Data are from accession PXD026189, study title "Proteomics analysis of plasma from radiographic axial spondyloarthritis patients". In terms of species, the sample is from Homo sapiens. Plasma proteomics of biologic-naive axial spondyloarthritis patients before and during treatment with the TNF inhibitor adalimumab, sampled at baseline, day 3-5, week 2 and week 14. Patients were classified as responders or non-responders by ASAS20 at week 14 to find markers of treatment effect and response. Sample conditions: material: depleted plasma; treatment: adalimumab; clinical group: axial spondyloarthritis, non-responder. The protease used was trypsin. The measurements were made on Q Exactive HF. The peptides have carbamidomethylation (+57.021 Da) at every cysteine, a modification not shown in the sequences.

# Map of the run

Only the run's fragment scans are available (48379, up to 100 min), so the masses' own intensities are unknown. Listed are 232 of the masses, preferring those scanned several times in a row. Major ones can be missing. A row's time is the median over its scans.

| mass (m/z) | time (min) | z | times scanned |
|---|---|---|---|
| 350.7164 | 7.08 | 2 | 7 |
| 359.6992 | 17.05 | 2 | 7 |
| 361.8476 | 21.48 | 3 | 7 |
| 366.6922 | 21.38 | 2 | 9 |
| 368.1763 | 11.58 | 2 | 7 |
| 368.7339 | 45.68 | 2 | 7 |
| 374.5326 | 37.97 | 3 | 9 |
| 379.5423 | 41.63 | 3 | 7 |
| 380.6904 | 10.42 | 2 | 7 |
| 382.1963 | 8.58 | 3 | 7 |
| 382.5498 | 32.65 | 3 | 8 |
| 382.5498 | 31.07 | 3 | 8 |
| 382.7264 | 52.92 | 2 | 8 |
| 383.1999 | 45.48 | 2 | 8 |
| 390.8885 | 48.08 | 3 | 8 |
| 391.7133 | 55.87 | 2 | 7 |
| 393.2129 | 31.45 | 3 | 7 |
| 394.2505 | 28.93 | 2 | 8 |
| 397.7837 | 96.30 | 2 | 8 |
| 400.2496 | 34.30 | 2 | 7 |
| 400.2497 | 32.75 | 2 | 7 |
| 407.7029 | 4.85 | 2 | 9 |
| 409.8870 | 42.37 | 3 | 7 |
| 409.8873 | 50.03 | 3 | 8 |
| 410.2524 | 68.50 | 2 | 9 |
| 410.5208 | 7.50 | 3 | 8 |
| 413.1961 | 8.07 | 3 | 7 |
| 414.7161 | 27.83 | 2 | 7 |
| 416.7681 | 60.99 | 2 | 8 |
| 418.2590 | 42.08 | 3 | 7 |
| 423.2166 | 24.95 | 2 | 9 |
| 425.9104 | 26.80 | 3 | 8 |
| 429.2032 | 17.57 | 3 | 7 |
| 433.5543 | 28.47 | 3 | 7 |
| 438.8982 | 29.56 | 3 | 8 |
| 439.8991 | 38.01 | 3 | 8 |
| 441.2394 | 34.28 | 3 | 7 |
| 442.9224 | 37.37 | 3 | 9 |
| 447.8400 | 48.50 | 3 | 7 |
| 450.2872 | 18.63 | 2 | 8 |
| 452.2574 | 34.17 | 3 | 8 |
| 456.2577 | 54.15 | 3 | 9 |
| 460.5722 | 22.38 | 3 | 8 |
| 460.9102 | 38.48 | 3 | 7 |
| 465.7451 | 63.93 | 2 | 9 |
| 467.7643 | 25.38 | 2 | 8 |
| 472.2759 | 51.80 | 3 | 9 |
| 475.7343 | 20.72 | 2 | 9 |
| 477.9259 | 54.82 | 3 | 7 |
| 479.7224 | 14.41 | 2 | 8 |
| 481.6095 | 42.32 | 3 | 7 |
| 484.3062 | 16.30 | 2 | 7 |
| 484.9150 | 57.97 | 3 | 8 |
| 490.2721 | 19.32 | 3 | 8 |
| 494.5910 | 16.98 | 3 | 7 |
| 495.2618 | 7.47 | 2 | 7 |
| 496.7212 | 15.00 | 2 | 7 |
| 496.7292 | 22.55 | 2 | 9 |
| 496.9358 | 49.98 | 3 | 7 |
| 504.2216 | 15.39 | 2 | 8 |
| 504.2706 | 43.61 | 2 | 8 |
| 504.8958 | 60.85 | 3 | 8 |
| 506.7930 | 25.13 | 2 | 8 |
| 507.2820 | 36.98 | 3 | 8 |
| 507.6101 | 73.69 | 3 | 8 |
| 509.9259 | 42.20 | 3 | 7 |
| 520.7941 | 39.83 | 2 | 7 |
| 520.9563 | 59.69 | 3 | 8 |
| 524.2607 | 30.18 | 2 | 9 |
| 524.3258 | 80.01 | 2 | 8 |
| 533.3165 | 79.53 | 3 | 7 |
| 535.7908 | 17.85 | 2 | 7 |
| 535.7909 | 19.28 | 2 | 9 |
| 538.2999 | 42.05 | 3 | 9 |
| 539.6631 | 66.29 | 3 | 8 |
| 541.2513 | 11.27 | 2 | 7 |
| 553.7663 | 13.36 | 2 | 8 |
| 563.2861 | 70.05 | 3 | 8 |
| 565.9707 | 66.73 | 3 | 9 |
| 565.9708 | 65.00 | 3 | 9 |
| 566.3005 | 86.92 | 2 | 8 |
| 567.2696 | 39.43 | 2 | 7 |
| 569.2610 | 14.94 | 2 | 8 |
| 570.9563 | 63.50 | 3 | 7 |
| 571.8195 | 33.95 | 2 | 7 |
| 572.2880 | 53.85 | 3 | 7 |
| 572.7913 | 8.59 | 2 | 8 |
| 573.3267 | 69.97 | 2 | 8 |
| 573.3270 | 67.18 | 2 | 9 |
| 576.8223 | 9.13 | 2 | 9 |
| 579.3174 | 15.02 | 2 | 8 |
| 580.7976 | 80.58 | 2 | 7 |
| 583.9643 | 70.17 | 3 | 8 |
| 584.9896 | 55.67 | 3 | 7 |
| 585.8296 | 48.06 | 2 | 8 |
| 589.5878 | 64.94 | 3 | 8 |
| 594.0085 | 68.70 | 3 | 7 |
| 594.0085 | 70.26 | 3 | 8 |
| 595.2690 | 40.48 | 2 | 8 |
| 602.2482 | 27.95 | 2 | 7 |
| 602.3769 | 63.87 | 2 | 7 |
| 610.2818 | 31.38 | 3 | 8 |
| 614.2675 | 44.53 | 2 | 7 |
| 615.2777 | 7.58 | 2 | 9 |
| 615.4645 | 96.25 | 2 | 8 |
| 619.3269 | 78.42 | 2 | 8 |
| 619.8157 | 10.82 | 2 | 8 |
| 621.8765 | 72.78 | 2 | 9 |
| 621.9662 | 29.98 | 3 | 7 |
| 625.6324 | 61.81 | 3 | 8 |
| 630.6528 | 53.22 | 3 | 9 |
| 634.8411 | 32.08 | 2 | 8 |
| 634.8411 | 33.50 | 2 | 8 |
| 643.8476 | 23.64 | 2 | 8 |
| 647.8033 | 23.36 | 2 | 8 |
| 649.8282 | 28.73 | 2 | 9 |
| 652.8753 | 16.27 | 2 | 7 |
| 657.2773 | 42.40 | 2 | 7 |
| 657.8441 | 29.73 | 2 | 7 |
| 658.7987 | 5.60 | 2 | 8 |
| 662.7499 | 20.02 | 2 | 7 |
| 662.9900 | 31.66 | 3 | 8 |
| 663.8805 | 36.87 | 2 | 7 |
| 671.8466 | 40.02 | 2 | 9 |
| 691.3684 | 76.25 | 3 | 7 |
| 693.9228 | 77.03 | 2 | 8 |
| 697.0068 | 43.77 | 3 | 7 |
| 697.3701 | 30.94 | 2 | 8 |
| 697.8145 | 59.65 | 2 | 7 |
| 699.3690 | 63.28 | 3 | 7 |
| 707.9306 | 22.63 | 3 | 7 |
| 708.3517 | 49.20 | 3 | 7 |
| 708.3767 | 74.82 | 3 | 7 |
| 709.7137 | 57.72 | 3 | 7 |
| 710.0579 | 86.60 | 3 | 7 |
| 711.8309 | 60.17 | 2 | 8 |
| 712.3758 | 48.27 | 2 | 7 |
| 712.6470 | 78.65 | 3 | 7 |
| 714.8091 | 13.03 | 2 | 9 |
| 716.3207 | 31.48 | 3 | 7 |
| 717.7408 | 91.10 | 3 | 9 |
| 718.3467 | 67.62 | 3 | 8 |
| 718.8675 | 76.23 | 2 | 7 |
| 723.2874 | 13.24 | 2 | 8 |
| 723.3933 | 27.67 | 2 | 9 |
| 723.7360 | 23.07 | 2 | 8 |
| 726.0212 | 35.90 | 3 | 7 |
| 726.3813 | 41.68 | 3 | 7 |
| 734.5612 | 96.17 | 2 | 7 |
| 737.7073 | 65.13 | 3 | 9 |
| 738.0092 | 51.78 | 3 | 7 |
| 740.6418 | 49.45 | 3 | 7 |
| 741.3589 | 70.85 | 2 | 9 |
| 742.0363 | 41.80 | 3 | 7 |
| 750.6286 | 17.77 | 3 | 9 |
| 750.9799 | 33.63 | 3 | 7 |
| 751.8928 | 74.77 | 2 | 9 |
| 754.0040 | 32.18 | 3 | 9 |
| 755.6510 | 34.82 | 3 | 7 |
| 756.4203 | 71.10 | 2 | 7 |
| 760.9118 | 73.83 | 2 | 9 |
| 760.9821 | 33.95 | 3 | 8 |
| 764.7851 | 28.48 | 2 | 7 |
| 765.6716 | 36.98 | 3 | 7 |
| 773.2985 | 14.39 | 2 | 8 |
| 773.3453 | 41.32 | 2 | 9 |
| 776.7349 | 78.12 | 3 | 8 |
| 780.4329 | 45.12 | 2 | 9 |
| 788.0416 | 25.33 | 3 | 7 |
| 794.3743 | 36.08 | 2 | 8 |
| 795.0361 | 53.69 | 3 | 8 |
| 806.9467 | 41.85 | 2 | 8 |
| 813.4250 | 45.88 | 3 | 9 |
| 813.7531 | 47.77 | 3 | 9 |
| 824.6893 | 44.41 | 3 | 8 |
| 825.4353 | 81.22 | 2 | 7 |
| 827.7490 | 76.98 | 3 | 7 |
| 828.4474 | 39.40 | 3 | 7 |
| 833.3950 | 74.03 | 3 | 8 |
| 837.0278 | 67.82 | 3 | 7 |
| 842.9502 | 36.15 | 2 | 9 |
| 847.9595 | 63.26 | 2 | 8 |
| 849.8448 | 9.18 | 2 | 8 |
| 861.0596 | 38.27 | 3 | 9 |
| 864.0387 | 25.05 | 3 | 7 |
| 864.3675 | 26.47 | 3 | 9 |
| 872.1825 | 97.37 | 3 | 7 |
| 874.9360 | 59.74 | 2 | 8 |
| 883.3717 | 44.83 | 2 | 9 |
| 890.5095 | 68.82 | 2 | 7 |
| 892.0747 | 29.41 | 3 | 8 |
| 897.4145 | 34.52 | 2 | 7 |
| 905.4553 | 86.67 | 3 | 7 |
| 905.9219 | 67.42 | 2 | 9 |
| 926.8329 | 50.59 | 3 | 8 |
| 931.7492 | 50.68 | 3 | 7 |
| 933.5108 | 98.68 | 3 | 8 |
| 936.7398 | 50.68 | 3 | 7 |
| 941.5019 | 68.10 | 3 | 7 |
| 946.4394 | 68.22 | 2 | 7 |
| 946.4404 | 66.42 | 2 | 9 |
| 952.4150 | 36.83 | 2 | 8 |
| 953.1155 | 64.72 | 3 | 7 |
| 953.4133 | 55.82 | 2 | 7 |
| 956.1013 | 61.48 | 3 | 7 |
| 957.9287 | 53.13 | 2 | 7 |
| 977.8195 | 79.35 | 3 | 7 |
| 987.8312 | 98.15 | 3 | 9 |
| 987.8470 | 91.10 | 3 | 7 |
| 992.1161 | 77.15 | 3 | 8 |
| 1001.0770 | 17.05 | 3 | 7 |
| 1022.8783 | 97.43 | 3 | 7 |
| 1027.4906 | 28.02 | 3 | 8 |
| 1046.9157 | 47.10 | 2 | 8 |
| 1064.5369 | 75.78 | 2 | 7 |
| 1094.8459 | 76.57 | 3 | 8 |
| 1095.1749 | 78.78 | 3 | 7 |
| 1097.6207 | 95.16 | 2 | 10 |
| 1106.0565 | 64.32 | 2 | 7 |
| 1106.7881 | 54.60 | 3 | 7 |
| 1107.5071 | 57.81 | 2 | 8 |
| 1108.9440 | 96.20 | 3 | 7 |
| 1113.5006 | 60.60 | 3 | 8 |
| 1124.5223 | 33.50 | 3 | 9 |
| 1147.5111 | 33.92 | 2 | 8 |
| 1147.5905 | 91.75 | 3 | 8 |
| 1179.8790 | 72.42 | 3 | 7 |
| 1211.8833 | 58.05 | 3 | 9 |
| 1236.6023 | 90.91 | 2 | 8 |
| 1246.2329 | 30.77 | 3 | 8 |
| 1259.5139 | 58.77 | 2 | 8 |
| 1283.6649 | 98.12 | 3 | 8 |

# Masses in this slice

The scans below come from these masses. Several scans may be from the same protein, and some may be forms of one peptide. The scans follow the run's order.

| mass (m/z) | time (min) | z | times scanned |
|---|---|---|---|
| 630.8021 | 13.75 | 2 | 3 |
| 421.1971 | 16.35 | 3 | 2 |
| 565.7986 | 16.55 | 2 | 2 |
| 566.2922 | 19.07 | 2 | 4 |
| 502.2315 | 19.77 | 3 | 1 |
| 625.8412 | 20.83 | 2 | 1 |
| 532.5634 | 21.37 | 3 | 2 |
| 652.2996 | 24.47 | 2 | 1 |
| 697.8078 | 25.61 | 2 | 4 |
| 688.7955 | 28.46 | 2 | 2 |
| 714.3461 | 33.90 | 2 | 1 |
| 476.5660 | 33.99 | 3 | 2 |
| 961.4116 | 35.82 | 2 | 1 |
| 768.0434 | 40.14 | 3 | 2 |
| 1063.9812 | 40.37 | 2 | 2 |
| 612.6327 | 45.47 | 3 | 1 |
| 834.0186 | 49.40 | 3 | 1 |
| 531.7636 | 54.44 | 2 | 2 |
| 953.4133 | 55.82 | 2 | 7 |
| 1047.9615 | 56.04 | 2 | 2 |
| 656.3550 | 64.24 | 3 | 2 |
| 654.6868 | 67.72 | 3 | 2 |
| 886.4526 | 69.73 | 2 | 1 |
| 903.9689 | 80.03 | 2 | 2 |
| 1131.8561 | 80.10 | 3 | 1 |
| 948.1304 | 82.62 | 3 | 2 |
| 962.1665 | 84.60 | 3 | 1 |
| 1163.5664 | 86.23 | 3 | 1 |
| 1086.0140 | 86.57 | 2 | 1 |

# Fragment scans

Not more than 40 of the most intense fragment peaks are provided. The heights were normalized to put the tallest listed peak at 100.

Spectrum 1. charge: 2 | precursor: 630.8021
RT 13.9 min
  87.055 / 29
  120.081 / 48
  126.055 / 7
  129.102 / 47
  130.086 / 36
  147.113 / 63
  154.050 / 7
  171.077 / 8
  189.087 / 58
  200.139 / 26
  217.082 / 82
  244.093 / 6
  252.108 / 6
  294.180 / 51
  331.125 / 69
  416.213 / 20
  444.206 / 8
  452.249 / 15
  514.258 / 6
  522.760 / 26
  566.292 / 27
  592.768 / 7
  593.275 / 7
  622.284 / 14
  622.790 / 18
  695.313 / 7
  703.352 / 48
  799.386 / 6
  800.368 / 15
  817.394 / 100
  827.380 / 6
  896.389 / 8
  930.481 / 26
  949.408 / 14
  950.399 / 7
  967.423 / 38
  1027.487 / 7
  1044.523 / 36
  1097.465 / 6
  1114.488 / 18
Candidate peptides:
- SENINHNSAFK: 99%
Protein: Complement component C6 (C6, P13671)
Ions assigned:
147.113: y1
294.180: y2
452.249: y4
566.292: y5
703.352: y6
817.394: y7
930.481: y8
1044.523: y9
522.760: y9++
217.082: b2
331.125: b3
444.206: b4
695.313: b6
896.389: b8
967.423: b9
1114.488: b10
129.102: y1-H2O
130.086: y1-NH3
799.386: y7-H2O
800.368: y7-NH3
1027.487: y9-NH3
514.258: y9-NH3++
949.408: b9-H2O
950.399: b9-NH3
1097.465: b10-NH3
189.087: a2
416.213: a4
622.284: p-NH3++
244.093: EN internal
252.108: NH internal
87.055: imm(N)
120.081: imm(F)
622.790: p-NH3++ isotope

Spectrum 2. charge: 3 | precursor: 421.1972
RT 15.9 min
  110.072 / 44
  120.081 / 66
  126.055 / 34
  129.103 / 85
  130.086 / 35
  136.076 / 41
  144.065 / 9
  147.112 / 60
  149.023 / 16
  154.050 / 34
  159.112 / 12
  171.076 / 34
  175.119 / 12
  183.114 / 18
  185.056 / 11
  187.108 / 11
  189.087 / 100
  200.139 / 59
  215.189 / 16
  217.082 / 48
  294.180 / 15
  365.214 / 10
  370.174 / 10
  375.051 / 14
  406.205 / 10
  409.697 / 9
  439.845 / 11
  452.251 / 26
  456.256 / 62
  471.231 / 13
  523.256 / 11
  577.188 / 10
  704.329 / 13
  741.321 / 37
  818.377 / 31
Compared with scan 1, this peptide measures about 0.98 Da heavier. Shared peaks include scan 1's b2, y1, y2 and y4. Shifted by that mass, divided by the ion's charge: that scan's y6 to 704.329, y7 to 818.377, y9++ to 523.256.
Candidate peptides:
- SENINHN[Deamidated]SAFK: 85%
- SENIN[Deamidated]HNSAFK: 10%
Positional isomers that this scan does not fully resolve.
Protein: Complement component C6 (C6, P13671)
Ions assigned (best match):
147.112: y1
294.180: y2
365.214: y3
183.114: y3++
452.251: y4
704.329: y6
818.377: y7
409.697: y7++
523.256: y9++
217.082: b2
129.103: y1-H2O
130.086: y1-NH3
189.087: a2
110.072: imm(H)
120.081: imm(F)

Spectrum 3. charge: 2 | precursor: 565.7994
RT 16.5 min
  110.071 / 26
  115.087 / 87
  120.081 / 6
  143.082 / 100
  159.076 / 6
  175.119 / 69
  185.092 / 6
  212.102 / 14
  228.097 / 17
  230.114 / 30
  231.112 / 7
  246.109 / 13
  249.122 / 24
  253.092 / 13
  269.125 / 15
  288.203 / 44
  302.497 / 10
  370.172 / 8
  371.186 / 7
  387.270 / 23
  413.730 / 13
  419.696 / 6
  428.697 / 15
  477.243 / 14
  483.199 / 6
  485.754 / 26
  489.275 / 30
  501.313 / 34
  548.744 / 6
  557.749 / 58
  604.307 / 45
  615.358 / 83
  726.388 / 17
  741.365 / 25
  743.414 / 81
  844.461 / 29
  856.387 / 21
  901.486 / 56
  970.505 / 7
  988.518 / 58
Candidate peptides:
- AASGTQNNVLR: 99%
Protein: Complement component C7 (C7, P10643)
Ions assigned:
175.119: y1
288.203: y2
387.270: y3
501.313: y4
615.358: y5
743.414: y6
844.461: y7
901.486: y8
988.518: y9
143.082: b2
230.114: b3
726.388: y6-NH3
413.730: y7-H2O++
970.505: y9-H2O
485.754: y9-H2O++
212.102: b3-H2O
269.125: b4-H2O
370.172: b5-H2O
115.087: a2
159.076: AS internal
228.097: SGT-H2O internal
246.109: SGT internal

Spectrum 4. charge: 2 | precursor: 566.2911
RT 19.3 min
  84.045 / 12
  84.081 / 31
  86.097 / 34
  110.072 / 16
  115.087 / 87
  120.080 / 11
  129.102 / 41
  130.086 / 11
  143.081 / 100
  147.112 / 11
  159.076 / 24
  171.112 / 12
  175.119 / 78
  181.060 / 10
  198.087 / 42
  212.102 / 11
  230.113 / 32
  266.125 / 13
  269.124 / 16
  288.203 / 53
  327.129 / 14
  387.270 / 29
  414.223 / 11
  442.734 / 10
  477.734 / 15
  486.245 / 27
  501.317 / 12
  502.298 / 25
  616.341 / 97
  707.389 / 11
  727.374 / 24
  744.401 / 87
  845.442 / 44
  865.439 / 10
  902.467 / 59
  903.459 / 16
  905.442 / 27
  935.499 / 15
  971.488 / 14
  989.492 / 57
Against scan 3, the neutral mass is about 0.98 Da heavier. Shared peaks include scan 3's b2, b3, y1, y2 and y3. Moved by the same mass: scan 3's y4 to 502.298, y5 to 616.341, y6 to 744.401, y7 to 845.442, y8 to 902.467.
Candidate peptides:
- AASGTQNN[Deamidated]VLR: 80%
- AASGTQN[Deamidated]NVLR: 15%
Positional isomers that this scan does not fully resolve.
Protein: Complement component C7 (C7, P10643)
Ions assigned (best match):
175.119: y1
288.203: y2
387.270: y3
502.298: y4
616.341: y5
744.401: y6
845.442: y7
902.467: y8
989.492: y9
143.081: b2
230.113: b3
727.374: y6-NH3
414.223: y7-H2O++
442.734: y8-H2O++
971.488: y9-H2O
486.245: y9-H2O++
212.102: b3-H2O
269.124: b4-H2O
115.087: a2
159.076: AS internal
84.045: imm(Q-NH3)
86.097: imm(L/I)

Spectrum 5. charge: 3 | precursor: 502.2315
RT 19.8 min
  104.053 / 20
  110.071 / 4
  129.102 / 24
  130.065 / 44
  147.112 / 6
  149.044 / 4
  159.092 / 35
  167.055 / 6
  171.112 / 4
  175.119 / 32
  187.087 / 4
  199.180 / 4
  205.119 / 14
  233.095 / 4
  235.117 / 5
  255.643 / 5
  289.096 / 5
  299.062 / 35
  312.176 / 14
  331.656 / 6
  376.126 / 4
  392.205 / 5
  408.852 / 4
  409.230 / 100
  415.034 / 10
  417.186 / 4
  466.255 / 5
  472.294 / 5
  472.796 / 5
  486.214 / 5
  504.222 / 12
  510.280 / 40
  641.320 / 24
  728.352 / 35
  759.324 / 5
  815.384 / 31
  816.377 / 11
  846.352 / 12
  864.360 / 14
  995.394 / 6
Candidate peptides:
- KCQSWSSMTPHR: 99%
Protein: Plasminogen (PLG, P00747)
Ions assigned:
175.119: y1
312.176: y2
409.230: y3
205.119: y3++
510.280: y4
255.643: y4++
641.320: y5
728.352: y6
815.384: y7
417.186: b3
504.222: b4
864.360: b7
995.394: b8
392.205: y3-NH3
486.214: b4-H2O
759.324: b6-H2O
846.352: b7-H2O
233.095: MT internal
235.117: PH internal
289.096: CQ internal
376.126: CQS internal
104.053: imm(M)
110.071: imm(H)
159.092: imm(W)

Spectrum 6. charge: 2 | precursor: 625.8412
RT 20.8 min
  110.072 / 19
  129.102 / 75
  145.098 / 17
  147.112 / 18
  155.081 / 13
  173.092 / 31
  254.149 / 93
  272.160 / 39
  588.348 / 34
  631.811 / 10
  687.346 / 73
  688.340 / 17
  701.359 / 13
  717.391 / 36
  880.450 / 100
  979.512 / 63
Candidate peptides:
- ATVVYQ[Deamidated]GERVK: 99%
Protein: Beta-2-glycoprotein 1 (APOH, P02749)
Ions assigned:
147.112: y1
588.348: y5
717.391: y6
880.450: y7
979.512: y8
173.092: b2
272.160: b3
129.102: y1-H2O
155.081: b2-H2O
254.149: b3-H2O
145.098: a2

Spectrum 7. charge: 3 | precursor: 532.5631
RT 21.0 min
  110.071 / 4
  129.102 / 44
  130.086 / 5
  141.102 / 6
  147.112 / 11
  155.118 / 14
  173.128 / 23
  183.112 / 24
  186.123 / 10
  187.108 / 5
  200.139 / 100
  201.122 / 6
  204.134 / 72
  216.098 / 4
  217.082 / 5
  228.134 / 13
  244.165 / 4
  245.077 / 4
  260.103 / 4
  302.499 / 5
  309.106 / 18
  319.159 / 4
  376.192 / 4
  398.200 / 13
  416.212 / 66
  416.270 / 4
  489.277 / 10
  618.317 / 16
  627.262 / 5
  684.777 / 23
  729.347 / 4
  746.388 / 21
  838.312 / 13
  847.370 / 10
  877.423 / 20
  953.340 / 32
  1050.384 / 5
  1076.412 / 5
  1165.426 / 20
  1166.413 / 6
Candidate peptides:
- NLDENYCRN[Deamidated]PDGK: 98%
Protein: Plasminogen (PLG, P00747)
Ions assigned:
147.112: y1
204.134: y2
319.159: y3
416.212: y4
847.370: y7
627.262: y10++
684.777: y11++
228.134: b2
129.102: y1-H2O
130.086: y1-NH3
186.123: y2-H2O
187.108: y2-NH3
398.200: y4-H2O
200.139: a2
217.082: DE-CO internal
245.077: DE internal

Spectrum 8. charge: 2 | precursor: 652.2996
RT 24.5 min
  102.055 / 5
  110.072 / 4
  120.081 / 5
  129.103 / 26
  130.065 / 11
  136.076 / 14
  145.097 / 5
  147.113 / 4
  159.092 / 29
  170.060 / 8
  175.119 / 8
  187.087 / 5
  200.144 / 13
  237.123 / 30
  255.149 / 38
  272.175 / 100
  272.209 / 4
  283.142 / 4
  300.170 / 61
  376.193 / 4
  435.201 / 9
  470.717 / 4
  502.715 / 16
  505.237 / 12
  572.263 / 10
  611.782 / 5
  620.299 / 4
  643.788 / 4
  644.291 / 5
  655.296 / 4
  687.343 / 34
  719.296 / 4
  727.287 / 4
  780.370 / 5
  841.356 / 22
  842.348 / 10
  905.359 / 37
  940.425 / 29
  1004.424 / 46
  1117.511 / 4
Candidate peptides:
- WLVGEM[Oxidation]HCQK: 99%
Protein: Complement component C7 (C7, P10643)
Ions assigned:
147.113: y1
435.201: y3
572.263: y4
719.296: y5
905.359: y7
1004.424: y8
502.715: y8++
1117.511: y9
300.170: b2
129.103: y1-H2O
655.296: y5-CH4SO
841.356: y7-CH4SO
940.425: y8-CH4SO
470.717: y8-CH4SO++
272.175: a2
620.299: p-CH4SO++
643.788: p-NH3++
102.055: imm(E)
110.072: imm(H)
159.092: imm(W)
644.291: p-NH3++ isotope

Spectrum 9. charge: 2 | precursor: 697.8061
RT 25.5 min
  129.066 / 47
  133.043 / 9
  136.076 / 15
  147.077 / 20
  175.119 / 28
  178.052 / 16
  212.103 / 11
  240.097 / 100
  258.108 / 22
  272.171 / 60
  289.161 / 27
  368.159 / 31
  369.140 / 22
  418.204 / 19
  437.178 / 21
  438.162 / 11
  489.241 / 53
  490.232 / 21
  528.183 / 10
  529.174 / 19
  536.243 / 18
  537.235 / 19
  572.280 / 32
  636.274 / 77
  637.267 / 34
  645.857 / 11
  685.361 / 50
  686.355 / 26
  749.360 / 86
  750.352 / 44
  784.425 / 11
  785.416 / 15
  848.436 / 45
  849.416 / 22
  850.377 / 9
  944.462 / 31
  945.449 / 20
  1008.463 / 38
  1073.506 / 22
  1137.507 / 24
Candidate peptides:
- EQQ[Deamidated]CVIM[Oxidation]AENR: 90%
Protein: Plasminogen (PLG, P00747) (or a close relative)
Ions assigned:
175.119: y1
289.161: y2
418.204: y3
489.241: y4
636.274: y5
749.360: y6
848.436: y7
1008.463: y8
1137.507: y9
258.108: b2
572.280: y5-CH4SO
685.361: y6-CH4SO
784.425: y7-CH4SO
944.462: y8-CH4SO
1073.506: y9-CH4SO
240.097: b2-H2O
369.140: b3-H2O
529.174: b4-H2O
133.043: imm(C(cam))

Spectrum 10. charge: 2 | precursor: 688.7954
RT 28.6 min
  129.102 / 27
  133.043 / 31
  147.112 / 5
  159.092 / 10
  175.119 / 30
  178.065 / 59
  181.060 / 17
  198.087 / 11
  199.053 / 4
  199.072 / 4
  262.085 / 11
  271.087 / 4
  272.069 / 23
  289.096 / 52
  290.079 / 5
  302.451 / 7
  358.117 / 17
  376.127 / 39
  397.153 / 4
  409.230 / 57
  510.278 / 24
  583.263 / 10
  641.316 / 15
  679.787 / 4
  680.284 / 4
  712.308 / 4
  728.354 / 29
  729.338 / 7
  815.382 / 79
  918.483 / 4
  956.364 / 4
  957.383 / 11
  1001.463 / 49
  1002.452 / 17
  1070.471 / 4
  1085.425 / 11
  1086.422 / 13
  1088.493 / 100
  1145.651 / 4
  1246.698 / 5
Relative to scan 5, the neutral mass is about 128.10 Da lighter. Shared peaks include scan 5's y1, y3, y4, y5, y6 and y7. Moved by the same mass: scan 5's b3 to 289.096 (b2 here), b4 to 376.127 (b3 here).
Candidate peptides:
- CQSWSSMTPHR: 99%
Protein: Plasminogen (PLG, P00747) (or a close relative)
Ions assigned:
175.119: y1
409.230: y3
510.278: y4
641.316: y5
728.354: y6
815.382: y7
1001.463: y8
1088.493: y9
289.096: b2
376.127: b3
271.087: b2-H2O
272.069: b2-NH3
358.117: b3-H2O
133.043: a1
679.787: p-H2O++
680.284: p-NH3++
159.092: imm(W)

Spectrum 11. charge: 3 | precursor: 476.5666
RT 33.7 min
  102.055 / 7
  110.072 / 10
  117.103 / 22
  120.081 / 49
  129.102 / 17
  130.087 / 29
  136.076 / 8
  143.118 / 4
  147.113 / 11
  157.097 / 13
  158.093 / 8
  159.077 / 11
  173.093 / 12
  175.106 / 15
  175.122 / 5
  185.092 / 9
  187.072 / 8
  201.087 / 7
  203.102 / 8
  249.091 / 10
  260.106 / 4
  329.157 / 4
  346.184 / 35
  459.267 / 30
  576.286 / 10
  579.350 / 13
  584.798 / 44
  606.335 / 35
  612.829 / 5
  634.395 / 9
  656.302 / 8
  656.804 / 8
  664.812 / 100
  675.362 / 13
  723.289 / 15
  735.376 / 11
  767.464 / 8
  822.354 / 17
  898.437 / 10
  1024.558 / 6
Candidate peptides:
- VCNRYEFLNGR: 99%
Protein: Plasminogen (PLG, P00747)
Ions assigned:
175.122: y1
346.184: y3
459.267: y4
606.335: y5
735.376: y6
898.437: y7
584.798: y9++
664.812: y10++
260.106: b2
822.354: b6
158.093: y1-NH3
329.157: y3-NH3
576.286: y9-NH3++
656.302: y10-NH3++
102.055: imm(E)
120.081: imm(F)
136.076: imm(Y)
656.804: y10-NH3++ isotope

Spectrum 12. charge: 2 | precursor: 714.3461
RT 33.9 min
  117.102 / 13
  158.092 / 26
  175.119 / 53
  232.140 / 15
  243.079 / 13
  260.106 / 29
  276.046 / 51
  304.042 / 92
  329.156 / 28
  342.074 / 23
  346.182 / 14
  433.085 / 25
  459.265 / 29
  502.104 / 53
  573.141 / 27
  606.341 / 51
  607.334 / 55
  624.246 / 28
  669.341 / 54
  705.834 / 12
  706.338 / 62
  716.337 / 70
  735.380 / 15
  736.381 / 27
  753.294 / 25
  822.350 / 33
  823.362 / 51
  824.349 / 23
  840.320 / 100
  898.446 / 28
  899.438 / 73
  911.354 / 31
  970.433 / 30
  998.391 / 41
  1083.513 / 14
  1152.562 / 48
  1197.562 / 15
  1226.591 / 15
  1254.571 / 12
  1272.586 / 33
The same neutral mass as scan 11, in a different charge state and at about the same time. Shared peaks include scan 11's b2, b6, y1, y3, y4, y5, y6 and y7.
Candidate peptides:
- VCNRYEFLNGR: 99%
Protein: Plasminogen (PLG, P00747)
Ions assigned:
175.119: y1
232.140: y2
346.182: y3
459.265: y4
606.341: y5
735.380: y6
898.446: y7
260.106: b2
822.350: b6
158.092: y1-NH3
329.156: y3-NH3
705.834: p-NH3++

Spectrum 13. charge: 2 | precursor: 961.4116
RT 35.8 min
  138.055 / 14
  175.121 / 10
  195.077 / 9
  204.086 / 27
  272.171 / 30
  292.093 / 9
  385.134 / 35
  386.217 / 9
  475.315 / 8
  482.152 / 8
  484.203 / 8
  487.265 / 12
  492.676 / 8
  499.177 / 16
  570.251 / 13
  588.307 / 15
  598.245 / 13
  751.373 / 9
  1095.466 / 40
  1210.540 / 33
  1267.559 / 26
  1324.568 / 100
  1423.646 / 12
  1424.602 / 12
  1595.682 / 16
Candidate peptides:
- NPDGDVGGPW[Oxidation]CYTTNPR: 70%
- NPDGDVGGP[Oxidation]WCYTTNPR: 5%
Positional isomers that this scan does not fully resolve.
Protein: Plasminogen (PLG, P00747), if the peptide is right
Ions assigned (best match):
175.121: y1
272.171: y2
386.217: y3
487.265: y4
588.307: y5
751.373: y6
1210.540: y9
1267.559: y10
1324.568: y11
1423.646: y12
1595.682: y14
499.177: b5
598.245: b6
1095.466: y8-H2O
195.077: b2-NH3
482.152: b5-NH3
570.251: a6
385.134: PDGD internal
484.203: PDGDV internal

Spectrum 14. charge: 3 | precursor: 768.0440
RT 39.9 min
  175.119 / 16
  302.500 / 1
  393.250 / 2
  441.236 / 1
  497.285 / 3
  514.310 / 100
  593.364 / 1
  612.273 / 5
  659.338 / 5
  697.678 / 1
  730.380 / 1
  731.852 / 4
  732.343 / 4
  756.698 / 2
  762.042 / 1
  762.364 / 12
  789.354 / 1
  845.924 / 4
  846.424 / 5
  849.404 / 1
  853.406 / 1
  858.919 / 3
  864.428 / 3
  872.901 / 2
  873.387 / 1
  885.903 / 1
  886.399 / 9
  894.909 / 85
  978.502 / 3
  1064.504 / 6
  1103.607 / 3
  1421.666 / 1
Candidate peptides:
- NPDRELRPWCFTTDPNKR: 90%
Protein: Plasminogen (PLG, P00747)
Ions assigned:
175.119: y1
514.310: y4
730.380: y6
1421.666: y11
845.924: y13++
659.338: y15+++
697.678: y16+++
612.273: b5
441.236: b7++
978.502: b8
894.909: b14++
1064.504: b17++
497.285: y4-NH3
864.428: b7-NH3
885.903: b14-H2O++
886.399: b14-NH3++
762.042: p-H2O+++
762.364: p-NH3+++
846.424: y13++ isotope

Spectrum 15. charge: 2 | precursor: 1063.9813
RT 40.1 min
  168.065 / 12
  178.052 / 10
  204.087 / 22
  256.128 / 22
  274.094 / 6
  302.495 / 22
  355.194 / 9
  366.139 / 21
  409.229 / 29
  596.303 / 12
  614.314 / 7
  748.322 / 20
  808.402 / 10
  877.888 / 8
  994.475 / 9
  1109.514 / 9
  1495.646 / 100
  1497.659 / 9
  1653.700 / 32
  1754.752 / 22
Candidate peptides:
- ATTVTGTPCQ[Deamidated]DWAAQEPHR: 90%
Protein: Plasminogen (PLG, P00747)
Ions assigned:
409.229: y3
808.402: y7
994.475: y8
1109.514: y9
1495.646: y12
748.322: y12++
1653.700: y14
1754.752: y15
877.888: y15++
256.128: b3-H2O
355.194: b4-H2O
614.314: b7-H2O

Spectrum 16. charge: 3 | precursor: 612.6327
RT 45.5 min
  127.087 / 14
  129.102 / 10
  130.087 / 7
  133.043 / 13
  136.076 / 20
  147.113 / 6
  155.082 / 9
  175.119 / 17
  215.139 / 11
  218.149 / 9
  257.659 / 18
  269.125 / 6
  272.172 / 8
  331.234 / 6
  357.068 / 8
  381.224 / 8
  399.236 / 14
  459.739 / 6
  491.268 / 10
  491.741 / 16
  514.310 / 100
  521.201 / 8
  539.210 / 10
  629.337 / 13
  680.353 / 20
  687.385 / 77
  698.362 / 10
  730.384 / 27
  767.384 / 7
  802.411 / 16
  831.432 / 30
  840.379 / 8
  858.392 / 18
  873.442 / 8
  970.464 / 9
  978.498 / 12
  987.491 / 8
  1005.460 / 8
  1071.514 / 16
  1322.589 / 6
Against scan 14, the neutral mass is about 466.23 Da lighter. Recurring here: that scan's y1, y4 and y6.
Candidate peptides:
- ELRPW[Oxidation]CFTTDPNKR: 70%
- ELRP[Oxidation]WCFTTDPNKR: 5%
Positional isomers that this scan does not fully resolve.
Protein: Plasminogen (PLG, P00747), if the peptide is right
Ions assigned (best match):
175.119: y1
514.310: y4
257.659: y4++
629.337: y5
730.384: y6
831.432: y7
978.498: y8
399.236: b3
698.362: b5
858.392: b6
1005.460: b7
1322.589: b10
381.224: b3-H2O
680.353: b5-H2O
840.379: b6-H2O
215.139: a2
133.043: imm(C(cam))

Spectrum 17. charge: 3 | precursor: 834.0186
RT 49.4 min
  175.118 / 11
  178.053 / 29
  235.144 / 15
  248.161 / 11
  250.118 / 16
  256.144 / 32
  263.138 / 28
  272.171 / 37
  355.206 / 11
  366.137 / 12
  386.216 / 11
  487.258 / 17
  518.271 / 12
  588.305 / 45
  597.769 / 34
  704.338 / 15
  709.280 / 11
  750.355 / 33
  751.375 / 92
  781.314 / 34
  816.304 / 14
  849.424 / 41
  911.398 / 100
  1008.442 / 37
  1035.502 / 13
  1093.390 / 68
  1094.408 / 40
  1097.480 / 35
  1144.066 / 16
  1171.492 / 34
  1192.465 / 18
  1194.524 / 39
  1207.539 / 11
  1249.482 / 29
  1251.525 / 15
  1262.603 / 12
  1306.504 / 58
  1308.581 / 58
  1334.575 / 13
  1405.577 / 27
Candidate peptides:
- NYCRN[Deamidated]PDGDVGGPWCYTTNPR: 60%
- N[Deamidated]YCRNPDGDVGGPWCYTTNPR: 35%
Positional isomers that this scan does not fully resolve.
Protein: Plasminogen (PLG, P00747)
Ions assigned (best match):
175.118: y1
272.171: y2
386.216: y3
487.258: y4
588.305: y5
751.375: y6
911.398: y7
1097.480: y8
1194.524: y9
597.769: y9++
1308.581: y11
704.338: y12++
709.280: b5
1093.390: b9
1192.465: b10
1249.482: b11
1306.504: b12
250.118: a2

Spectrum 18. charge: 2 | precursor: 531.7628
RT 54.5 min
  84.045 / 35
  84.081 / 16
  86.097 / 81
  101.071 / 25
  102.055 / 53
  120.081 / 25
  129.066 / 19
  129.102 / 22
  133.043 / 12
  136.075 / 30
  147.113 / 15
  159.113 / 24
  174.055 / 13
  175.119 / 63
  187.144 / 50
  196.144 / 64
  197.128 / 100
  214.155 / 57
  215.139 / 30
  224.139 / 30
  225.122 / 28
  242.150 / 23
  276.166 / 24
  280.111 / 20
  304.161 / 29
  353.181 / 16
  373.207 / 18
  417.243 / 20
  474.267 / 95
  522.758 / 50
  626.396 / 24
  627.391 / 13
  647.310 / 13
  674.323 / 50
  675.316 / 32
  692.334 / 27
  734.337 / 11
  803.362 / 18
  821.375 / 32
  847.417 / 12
Candidate peptides:
- QLEW[Dioxidation]GLER: 90%
Protein: Complement component C6 (C6, P13671)
Ions assigned:
175.119: y1
304.161: y2
417.243: y3
474.267: y4
692.334: y5
821.375: y6
242.150: b2
674.323: y5-H2O
803.362: y6-H2O
224.139: b2-H2O
225.122: b2-NH3
353.181: b3-H2O
101.071: a1
214.155: a2
522.758: p-H2O++
84.045: imm(E-H2O)
86.097: imm(L/I)
102.055: imm(E)

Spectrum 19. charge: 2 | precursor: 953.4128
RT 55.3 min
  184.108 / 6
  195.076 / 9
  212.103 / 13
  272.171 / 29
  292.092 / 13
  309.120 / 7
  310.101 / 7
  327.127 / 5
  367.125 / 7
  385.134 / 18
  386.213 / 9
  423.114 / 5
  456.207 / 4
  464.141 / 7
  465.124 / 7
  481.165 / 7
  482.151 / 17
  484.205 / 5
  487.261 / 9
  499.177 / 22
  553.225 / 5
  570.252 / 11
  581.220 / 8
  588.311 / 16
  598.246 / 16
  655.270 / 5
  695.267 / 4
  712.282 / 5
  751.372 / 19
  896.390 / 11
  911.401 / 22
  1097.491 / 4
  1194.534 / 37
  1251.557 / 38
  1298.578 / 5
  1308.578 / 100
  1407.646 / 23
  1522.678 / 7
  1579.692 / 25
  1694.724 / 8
Candidate peptides:
- NPDGDVGGPWCYTTNPR: 99%
Protein: Plasminogen (PLG, P00747)
Ions assigned:
272.171: y2
386.213: y3
487.261: y4
588.311: y5
751.372: y6
911.401: y7
1097.491: y8
1194.534: y9
1251.557: y10
1308.578: y11
1407.646: y12
1522.678: y13
1579.692: y14
1694.724: y15
896.390: y16++
212.103: b2
327.127: b3
499.177: b5
598.246: b6
655.270: b7
712.282: b8
195.076: b2-NH3
309.120: b3-H2O
310.101: b3-NH3
367.125: b4-NH3
481.165: b5-H2O
482.151: b5-NH3
581.220: b6-NH3
695.267: b8-NH3
184.108: a2
570.252: a6
385.134: PDGD internal
484.205: PDGDV internal

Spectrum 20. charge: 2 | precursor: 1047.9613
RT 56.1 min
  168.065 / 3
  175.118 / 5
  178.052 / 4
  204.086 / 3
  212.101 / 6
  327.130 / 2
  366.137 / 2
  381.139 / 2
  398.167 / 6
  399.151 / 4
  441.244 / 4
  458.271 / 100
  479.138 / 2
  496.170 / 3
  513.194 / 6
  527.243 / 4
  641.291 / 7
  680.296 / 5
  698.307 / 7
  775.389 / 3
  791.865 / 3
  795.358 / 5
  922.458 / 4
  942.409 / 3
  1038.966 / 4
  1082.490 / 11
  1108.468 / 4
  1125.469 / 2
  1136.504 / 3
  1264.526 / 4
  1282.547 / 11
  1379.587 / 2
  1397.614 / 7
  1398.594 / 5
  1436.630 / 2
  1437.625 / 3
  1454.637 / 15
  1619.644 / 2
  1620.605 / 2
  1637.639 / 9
Candidate peptides:
- NPDADKGPW[Dioxidation]CFTTDPSVR: 90%
Protein: Plasminogen (PLG, P00747)
Ions assigned:
175.118: y1
458.271: y4
775.389: y7
922.458: y8
1082.490: y9
1397.614: y11
1454.637: y12
791.865: y13++
942.409: y16++
212.101: b2
327.130: b3
398.167: b4
513.194: b5
641.291: b6
698.307: b7
795.358: b8
1637.639: b14
441.244: y4-NH3
1282.547: y10-H2O
1379.587: y11-H2O
1436.630: y12-H2O
1437.625: y12-NH3
381.139: b4-NH3
496.170: b5-NH3
680.296: b7-H2O
1619.644: b14-H2O
1620.605: b14-NH3
1038.966: p-H2O++
399.151: PDAD internal
527.243: PDADK internal

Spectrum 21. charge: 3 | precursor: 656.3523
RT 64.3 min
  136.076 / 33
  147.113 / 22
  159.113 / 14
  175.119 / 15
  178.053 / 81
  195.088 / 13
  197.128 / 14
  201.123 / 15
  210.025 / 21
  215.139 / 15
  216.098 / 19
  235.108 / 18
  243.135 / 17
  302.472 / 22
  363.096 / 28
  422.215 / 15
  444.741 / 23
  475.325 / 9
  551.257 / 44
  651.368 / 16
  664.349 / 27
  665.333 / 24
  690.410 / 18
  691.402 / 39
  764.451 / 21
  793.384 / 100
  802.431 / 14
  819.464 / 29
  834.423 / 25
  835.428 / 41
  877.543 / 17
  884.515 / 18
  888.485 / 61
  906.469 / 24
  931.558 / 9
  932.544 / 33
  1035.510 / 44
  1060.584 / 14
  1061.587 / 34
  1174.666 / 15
Candidate peptides:
- HGVQELEIELQSQ[Deamidated]LSKK: 95%
Protein: Keratin, type I cytoskeletal 9 (KRT9, P35527) (or a close relative), a common contaminant
Ions assigned:
147.113: y1
475.325: y4
691.402: y6
819.464: y7
932.544: y8
1061.587: y9
1174.666: y10
195.088: b2
422.215: b4
551.257: b5
664.349: b6
793.384: b7
906.469: b8
1035.510: b9
802.431: y7-NH3
201.123: LS internal
215.139: EL-CO internal
216.098: QS internal
243.135: EL internal

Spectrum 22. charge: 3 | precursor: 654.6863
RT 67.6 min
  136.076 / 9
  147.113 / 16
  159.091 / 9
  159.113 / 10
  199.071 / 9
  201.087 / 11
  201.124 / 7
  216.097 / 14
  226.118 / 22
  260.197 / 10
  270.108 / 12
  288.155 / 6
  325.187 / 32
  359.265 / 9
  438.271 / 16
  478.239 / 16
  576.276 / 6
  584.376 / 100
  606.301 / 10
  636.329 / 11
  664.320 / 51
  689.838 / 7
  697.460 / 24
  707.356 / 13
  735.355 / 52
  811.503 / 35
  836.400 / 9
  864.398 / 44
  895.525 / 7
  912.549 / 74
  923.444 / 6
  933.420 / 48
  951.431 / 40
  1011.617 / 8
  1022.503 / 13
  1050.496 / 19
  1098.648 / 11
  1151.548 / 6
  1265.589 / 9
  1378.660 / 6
Candidate peptides:
- RYSAWAESVTNLPQVIK: 99%
Protein: Complement component C7 (C7, P10643)
Ions assigned:
147.113: y1
260.197: y2
359.265: y3
584.376: y5
697.460: y6
811.503: y7
912.549: y8
1011.617: y9
1098.648: y10
478.239: b4
664.320: b5
735.355: b6
864.398: b7
951.431: b8
1050.496: b9
1151.548: b10
576.276: b10++
1265.589: b11
1378.660: b12
689.838: b12++
895.525: y8-NH3
933.420: b8-H2O
707.356: a6
836.400: a7
1022.503: a9
201.087: AE internal
201.124: VT internal
216.097: TN internal
226.118: PQ internal
288.155: SVT internal
325.187: NLP internal
438.271: LPQV internal
136.076: imm(Y)
159.091: imm(W)

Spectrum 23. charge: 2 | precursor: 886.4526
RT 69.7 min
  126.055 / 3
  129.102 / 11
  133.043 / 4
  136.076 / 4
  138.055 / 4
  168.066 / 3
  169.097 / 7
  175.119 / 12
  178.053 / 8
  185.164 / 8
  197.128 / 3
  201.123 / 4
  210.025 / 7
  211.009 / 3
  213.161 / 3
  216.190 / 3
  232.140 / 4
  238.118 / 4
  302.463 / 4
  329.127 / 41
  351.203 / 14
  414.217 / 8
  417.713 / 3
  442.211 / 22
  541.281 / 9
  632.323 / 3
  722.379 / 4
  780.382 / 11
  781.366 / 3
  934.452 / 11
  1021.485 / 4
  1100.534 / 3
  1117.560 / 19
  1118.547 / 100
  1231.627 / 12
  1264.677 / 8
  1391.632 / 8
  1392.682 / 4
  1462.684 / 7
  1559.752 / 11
Candidate peptides:
- VIPACLPSPN[Deamidated]YVVADR: 95%
Protein: Plasminogen (PLG, P00747)
Ions assigned:
175.119: y1
722.379: y6
934.452: y8
1021.485: y9
1118.547: y10
1231.627: y11
1462.684: y13
1559.752: y14
780.382: y14++
213.161: b2
541.281: b5
1100.534: y10-H2O
185.164: a2
169.097: PA internal
329.127: PAC internal
442.211: IPAC internal
133.043: imm(C(cam))
136.076: imm(Y)

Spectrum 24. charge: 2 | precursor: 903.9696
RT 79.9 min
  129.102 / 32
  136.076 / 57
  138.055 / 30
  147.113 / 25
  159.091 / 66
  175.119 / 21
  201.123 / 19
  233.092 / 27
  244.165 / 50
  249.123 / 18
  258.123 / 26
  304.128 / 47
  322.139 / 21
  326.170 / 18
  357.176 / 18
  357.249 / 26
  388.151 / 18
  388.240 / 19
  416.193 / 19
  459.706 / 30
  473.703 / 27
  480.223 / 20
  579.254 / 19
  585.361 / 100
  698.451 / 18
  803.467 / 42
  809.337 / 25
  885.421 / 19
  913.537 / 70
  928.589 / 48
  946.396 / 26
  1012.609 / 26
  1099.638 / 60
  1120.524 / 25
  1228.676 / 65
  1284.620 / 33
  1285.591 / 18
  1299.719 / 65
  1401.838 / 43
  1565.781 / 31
Candidate peptides:
- YSAWAESVTNLPQ[Deamidated]VIK: 95%
Protein: Complement component C7 (C7, P10643)
Ions assigned:
147.113: y1
585.361: y5
698.451: y6
913.537: y8
1012.609: y9
1099.638: y10
1228.676: y11
1299.719: y12
322.139: b3
579.254: b5
129.102: y1-H2O
233.092: b2-H2O
304.128: b3-H2O
201.123: VT internal
258.123: AW internal
326.170: PQ[Deamidated]V internal
416.193: SAWA internal
136.076: imm(Y)
159.091: imm(W)

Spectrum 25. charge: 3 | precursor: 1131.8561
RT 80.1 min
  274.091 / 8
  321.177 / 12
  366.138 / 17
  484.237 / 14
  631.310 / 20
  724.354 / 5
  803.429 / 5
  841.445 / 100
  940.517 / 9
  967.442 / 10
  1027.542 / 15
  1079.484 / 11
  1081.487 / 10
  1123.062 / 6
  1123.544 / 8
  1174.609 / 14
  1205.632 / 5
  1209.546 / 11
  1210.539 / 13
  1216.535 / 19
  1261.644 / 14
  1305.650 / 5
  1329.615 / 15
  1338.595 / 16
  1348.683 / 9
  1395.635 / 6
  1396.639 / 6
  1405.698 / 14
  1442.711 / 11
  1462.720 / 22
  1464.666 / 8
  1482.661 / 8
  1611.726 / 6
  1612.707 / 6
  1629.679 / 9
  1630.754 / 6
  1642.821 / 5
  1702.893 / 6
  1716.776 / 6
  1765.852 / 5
Candidate peptides:
- DLTSLGHNENQQ[Deamidated]GSFSSQGGSSFSVPIFYSSK: 50%
- DLTSLGHNENQ[Deamidated]QGSFSSQGGSSFSVPIFYSSK: 45%
Positional isomers that this scan does not fully resolve.
Protein: Complement component C6 (C6, P13671)
Ions assigned (best match):
321.177: y3
484.237: y4
631.310: y5
841.445: y7
940.517: y8
1027.542: y9
1174.609: y10
1261.644: y11
1348.683: y12
1405.698: y13
1462.720: y14
724.354: b7
967.442: b9
1081.487: b10
1209.546: b11
1338.595: b12
1395.635: b13
1482.661: b14
1716.776: b16
1630.754: y31-H2O++
1611.726: b15-H2O
1612.707: b15-NH3
1210.539: b11 isotope
1396.639: b13 isotope

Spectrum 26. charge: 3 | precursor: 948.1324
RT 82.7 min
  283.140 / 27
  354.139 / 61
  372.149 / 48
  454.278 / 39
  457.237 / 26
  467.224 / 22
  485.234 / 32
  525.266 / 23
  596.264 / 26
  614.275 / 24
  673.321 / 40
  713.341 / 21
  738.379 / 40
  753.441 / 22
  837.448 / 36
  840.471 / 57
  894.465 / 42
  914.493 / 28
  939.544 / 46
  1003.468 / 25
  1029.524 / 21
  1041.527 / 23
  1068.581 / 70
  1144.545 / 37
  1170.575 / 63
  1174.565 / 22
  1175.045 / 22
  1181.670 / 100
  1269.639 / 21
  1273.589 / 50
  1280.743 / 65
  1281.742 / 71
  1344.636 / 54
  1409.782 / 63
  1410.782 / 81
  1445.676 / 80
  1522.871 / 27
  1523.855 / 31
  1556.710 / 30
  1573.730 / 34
Candidate peptides:
- VPANLENVGFEVQTAEDDLKTDFYK: 95%
Protein: Complement component C6 (C6, P13671)
Ions assigned:
457.237: y3
673.321: y5
914.493: y7
1029.524: y8
1144.545: y9
1273.589: y10
1344.636: y11
1445.676: y12
1573.730: y13
1003.468: y17++
1174.565: y20++
738.379: b7
837.448: b8
894.465: b9
1041.527: b10
1170.575: b11
1269.639: b12
1556.710: y13-NH3
283.140: PAN internal
525.266: PANLE internal

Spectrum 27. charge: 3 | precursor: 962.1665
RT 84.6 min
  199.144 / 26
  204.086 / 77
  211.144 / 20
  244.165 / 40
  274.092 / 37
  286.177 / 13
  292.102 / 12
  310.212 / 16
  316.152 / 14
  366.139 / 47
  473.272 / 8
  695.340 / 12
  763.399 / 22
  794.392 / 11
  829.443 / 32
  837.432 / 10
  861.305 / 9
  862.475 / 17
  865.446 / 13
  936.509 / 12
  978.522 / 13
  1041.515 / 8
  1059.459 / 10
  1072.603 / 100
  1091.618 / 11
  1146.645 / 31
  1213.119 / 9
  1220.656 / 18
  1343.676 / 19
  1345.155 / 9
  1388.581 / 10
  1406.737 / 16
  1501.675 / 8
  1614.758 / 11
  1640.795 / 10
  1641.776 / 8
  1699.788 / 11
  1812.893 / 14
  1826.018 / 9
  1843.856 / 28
Candidate peptides: not identified

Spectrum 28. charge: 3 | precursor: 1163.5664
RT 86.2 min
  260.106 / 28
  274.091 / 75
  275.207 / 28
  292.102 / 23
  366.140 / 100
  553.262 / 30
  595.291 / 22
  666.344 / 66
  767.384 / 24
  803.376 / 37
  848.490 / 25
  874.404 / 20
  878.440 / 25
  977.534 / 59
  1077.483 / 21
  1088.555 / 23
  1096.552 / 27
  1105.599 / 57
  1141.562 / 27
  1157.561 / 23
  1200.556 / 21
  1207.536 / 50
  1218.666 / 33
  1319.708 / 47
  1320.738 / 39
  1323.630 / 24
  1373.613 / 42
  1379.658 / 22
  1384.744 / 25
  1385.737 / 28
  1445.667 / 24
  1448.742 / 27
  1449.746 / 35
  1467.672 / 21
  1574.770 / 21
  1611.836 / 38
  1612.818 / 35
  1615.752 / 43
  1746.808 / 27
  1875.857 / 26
Candidate peptides:
- QVLDNLTMEKSDLEMQ[Deamidated]YETLQEELM[Oxidation]ALKK picked at isotope +1: 55%
- Q[Deamidated]VLDNLTMEKSDLEMQYETLQEELM[Oxidation]ALKK picked at isotope +1: 30%
Protein: Keratin, type I cytoskeletal 9 (KRT9, P35527) (or a close relative), a common contaminant
Ions assigned (best match):
275.207: y2
848.490: y7
977.534: y8
1105.599: y9
1218.666: y10
1319.708: y11
1448.742: y12
1611.836: y13
874.404: b15++
1088.555: y9-NH3
553.262: b5-NH3
666.344: b6-NH3
767.384: b7-NH3
1157.561: p-NH3+++
1449.746: y12 isotope

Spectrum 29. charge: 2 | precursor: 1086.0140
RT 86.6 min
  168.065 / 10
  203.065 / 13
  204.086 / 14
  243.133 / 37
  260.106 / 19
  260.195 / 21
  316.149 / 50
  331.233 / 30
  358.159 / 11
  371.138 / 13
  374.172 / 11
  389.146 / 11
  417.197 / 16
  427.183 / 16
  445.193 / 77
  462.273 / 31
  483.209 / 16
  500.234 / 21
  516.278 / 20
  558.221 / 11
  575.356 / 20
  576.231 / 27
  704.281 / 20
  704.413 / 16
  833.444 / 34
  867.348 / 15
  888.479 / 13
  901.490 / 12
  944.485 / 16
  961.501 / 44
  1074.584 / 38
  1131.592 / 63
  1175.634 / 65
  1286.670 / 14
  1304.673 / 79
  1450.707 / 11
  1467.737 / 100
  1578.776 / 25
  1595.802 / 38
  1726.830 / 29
Candidate peptides:
- SDLEMQYETLQEELMALK: 99%
Protein: Keratin, type I cytoskeletal 9 (KRT9, P35527) (or a close relative), a common contaminant
Ions assigned:
260.195: y2
331.233: y3
462.273: y4
575.356: y5
833.444: y7
961.501: y8
1074.584: y9
1175.634: y10
1304.673: y11
1467.737: y12
1595.802: y13
1726.830: y14
203.065: b2
316.149: b3
445.193: b4
576.231: b5
704.281: b6
867.348: b7
944.485: y8-NH3
1286.670: y11-H2O
1450.707: y12-NH3
1578.776: y13-NH3
427.183: b4-H2O
558.221: b5-H2O
417.197: a4
243.133: LE internal
260.106: MQ internal
358.159: DLE internal
371.138: EMQ-H2O internal
374.172: LEM internal
389.146: EMQ internal
500.234: LQEE internal

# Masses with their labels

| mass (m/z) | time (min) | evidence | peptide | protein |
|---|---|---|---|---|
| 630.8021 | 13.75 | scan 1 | SENINHNSAFK | C6 |
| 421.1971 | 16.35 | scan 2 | SENINHN[Deamidated]SAFK (site uncertain) | C6 |
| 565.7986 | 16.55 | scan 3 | AASGTQNNVLR | C7 |
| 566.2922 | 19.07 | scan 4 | AASGTQNN[Deamidated]VLR (site uncertain) | C7 |
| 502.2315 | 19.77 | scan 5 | KCQSWSSMTPHR | PLG |
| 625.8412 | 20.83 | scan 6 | ATVVYQ[Deamidated]GERVK | APOH |
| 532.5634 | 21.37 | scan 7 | NLDENYCRN[Deamidated]PDGK | PLG |
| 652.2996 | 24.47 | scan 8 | WLVGEM[Oxidation]HCQK | C7 |
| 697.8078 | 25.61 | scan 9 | EQQ[Deamidated]CVIM[Oxidation]AENR | PLG (or a close relative) |
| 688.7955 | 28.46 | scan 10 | CQSWSSMTPHR | PLG (or a close relative) |
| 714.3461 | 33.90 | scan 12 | VCNRYEFLNGR | PLG |
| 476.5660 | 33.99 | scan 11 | VCNRYEFLNGR | PLG |
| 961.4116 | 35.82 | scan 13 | NPDGDVGGPW[Oxidation]CYTTNPR (uncertain) | PLG, if the peptide is right |
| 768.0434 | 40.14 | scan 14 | NPDRELRPWCFTTDPNKR | PLG |
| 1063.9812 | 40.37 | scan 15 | ATTVTGTPCQ[Deamidated]DWAAQEPHR | PLG |
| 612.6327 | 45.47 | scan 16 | ELRPW[Oxidation]CFTTDPNKR (uncertain) | PLG, if the peptide is right |
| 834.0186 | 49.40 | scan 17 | NYCRN[Deamidated]PDGDVGGPWCYTTNPR (site uncertain) | PLG |
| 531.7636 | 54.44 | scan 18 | QLEW[Dioxidation]GLER | C6 |
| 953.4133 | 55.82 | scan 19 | NPDGDVGGPWCYTTNPR | PLG |
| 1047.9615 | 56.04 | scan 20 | NPDADKGPW[Dioxidation]CFTTDPSVR | PLG |
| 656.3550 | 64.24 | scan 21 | HGVQELEIELQSQ[Deamidated]LSKK | KRT9 (or a close relative), a contaminant |
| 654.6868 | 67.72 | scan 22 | RYSAWAESVTNLPQVIK | C7 |
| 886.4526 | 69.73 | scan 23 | VIPACLPSPN[Deamidated]YVVADR | PLG |
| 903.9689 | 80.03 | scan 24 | YSAWAESVTNLPQ[Deamidated]VIK | C7 |
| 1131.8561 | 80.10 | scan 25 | DLTSLGHNENQQ[Deamidated]GSFSSQGGSSFSVPIFYSSK (site uncertain) | C6 |
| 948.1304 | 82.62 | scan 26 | VPANLENVGFEVQTAEDDLKTDFYK | C6 |
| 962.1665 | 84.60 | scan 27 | unlabelled | - |
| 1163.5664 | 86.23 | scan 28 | QVLDNLTMEKSDLEMQ[Deamidated]YETLQEELM[Oxidation]ALKK picked at isotope +1 (uncertain) | KRT9 (or a close relative), a contaminant |
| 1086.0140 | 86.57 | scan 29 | SDLEMQYETLQEELMALK | KRT9 (or a close relative), a contaminant |

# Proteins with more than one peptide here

- Scans 1, 2, 18, 25 and 26: 4 peptides of Complement component C6 (C6, P13671). These scans cover residues 232-288, 290-300 and 842-849 of its 934 residues.
- Scans 3, 4, 8, 22 and 24: 4 peptides of Complement component C7 (C7, P10643). These scans cover residues 362-372, 402-418 and 619-628 of its 843 residues.
- Scans 5, 7, 9, 10, 11, 12, 14, 15, 17, 19, 20 and 23: 11 peptides of Plasminogen (PLG, P00747). These scans cover residues 70-80, 236-253, 318-330, 397-408, 428-445, 494-512, 529-549, 681-696 and 728-738 of its 810 residues. 2 of the peptides could also come from a close relative. Scans 13 and 16 may belong here too.
- Scans 21, 28 and 29: 3 peptides of Keratin, type I cytoskeletal 9 (KRT9, P35527), a common contaminant. These scans cover residues 262-290 and 375-391 of its 623 residues.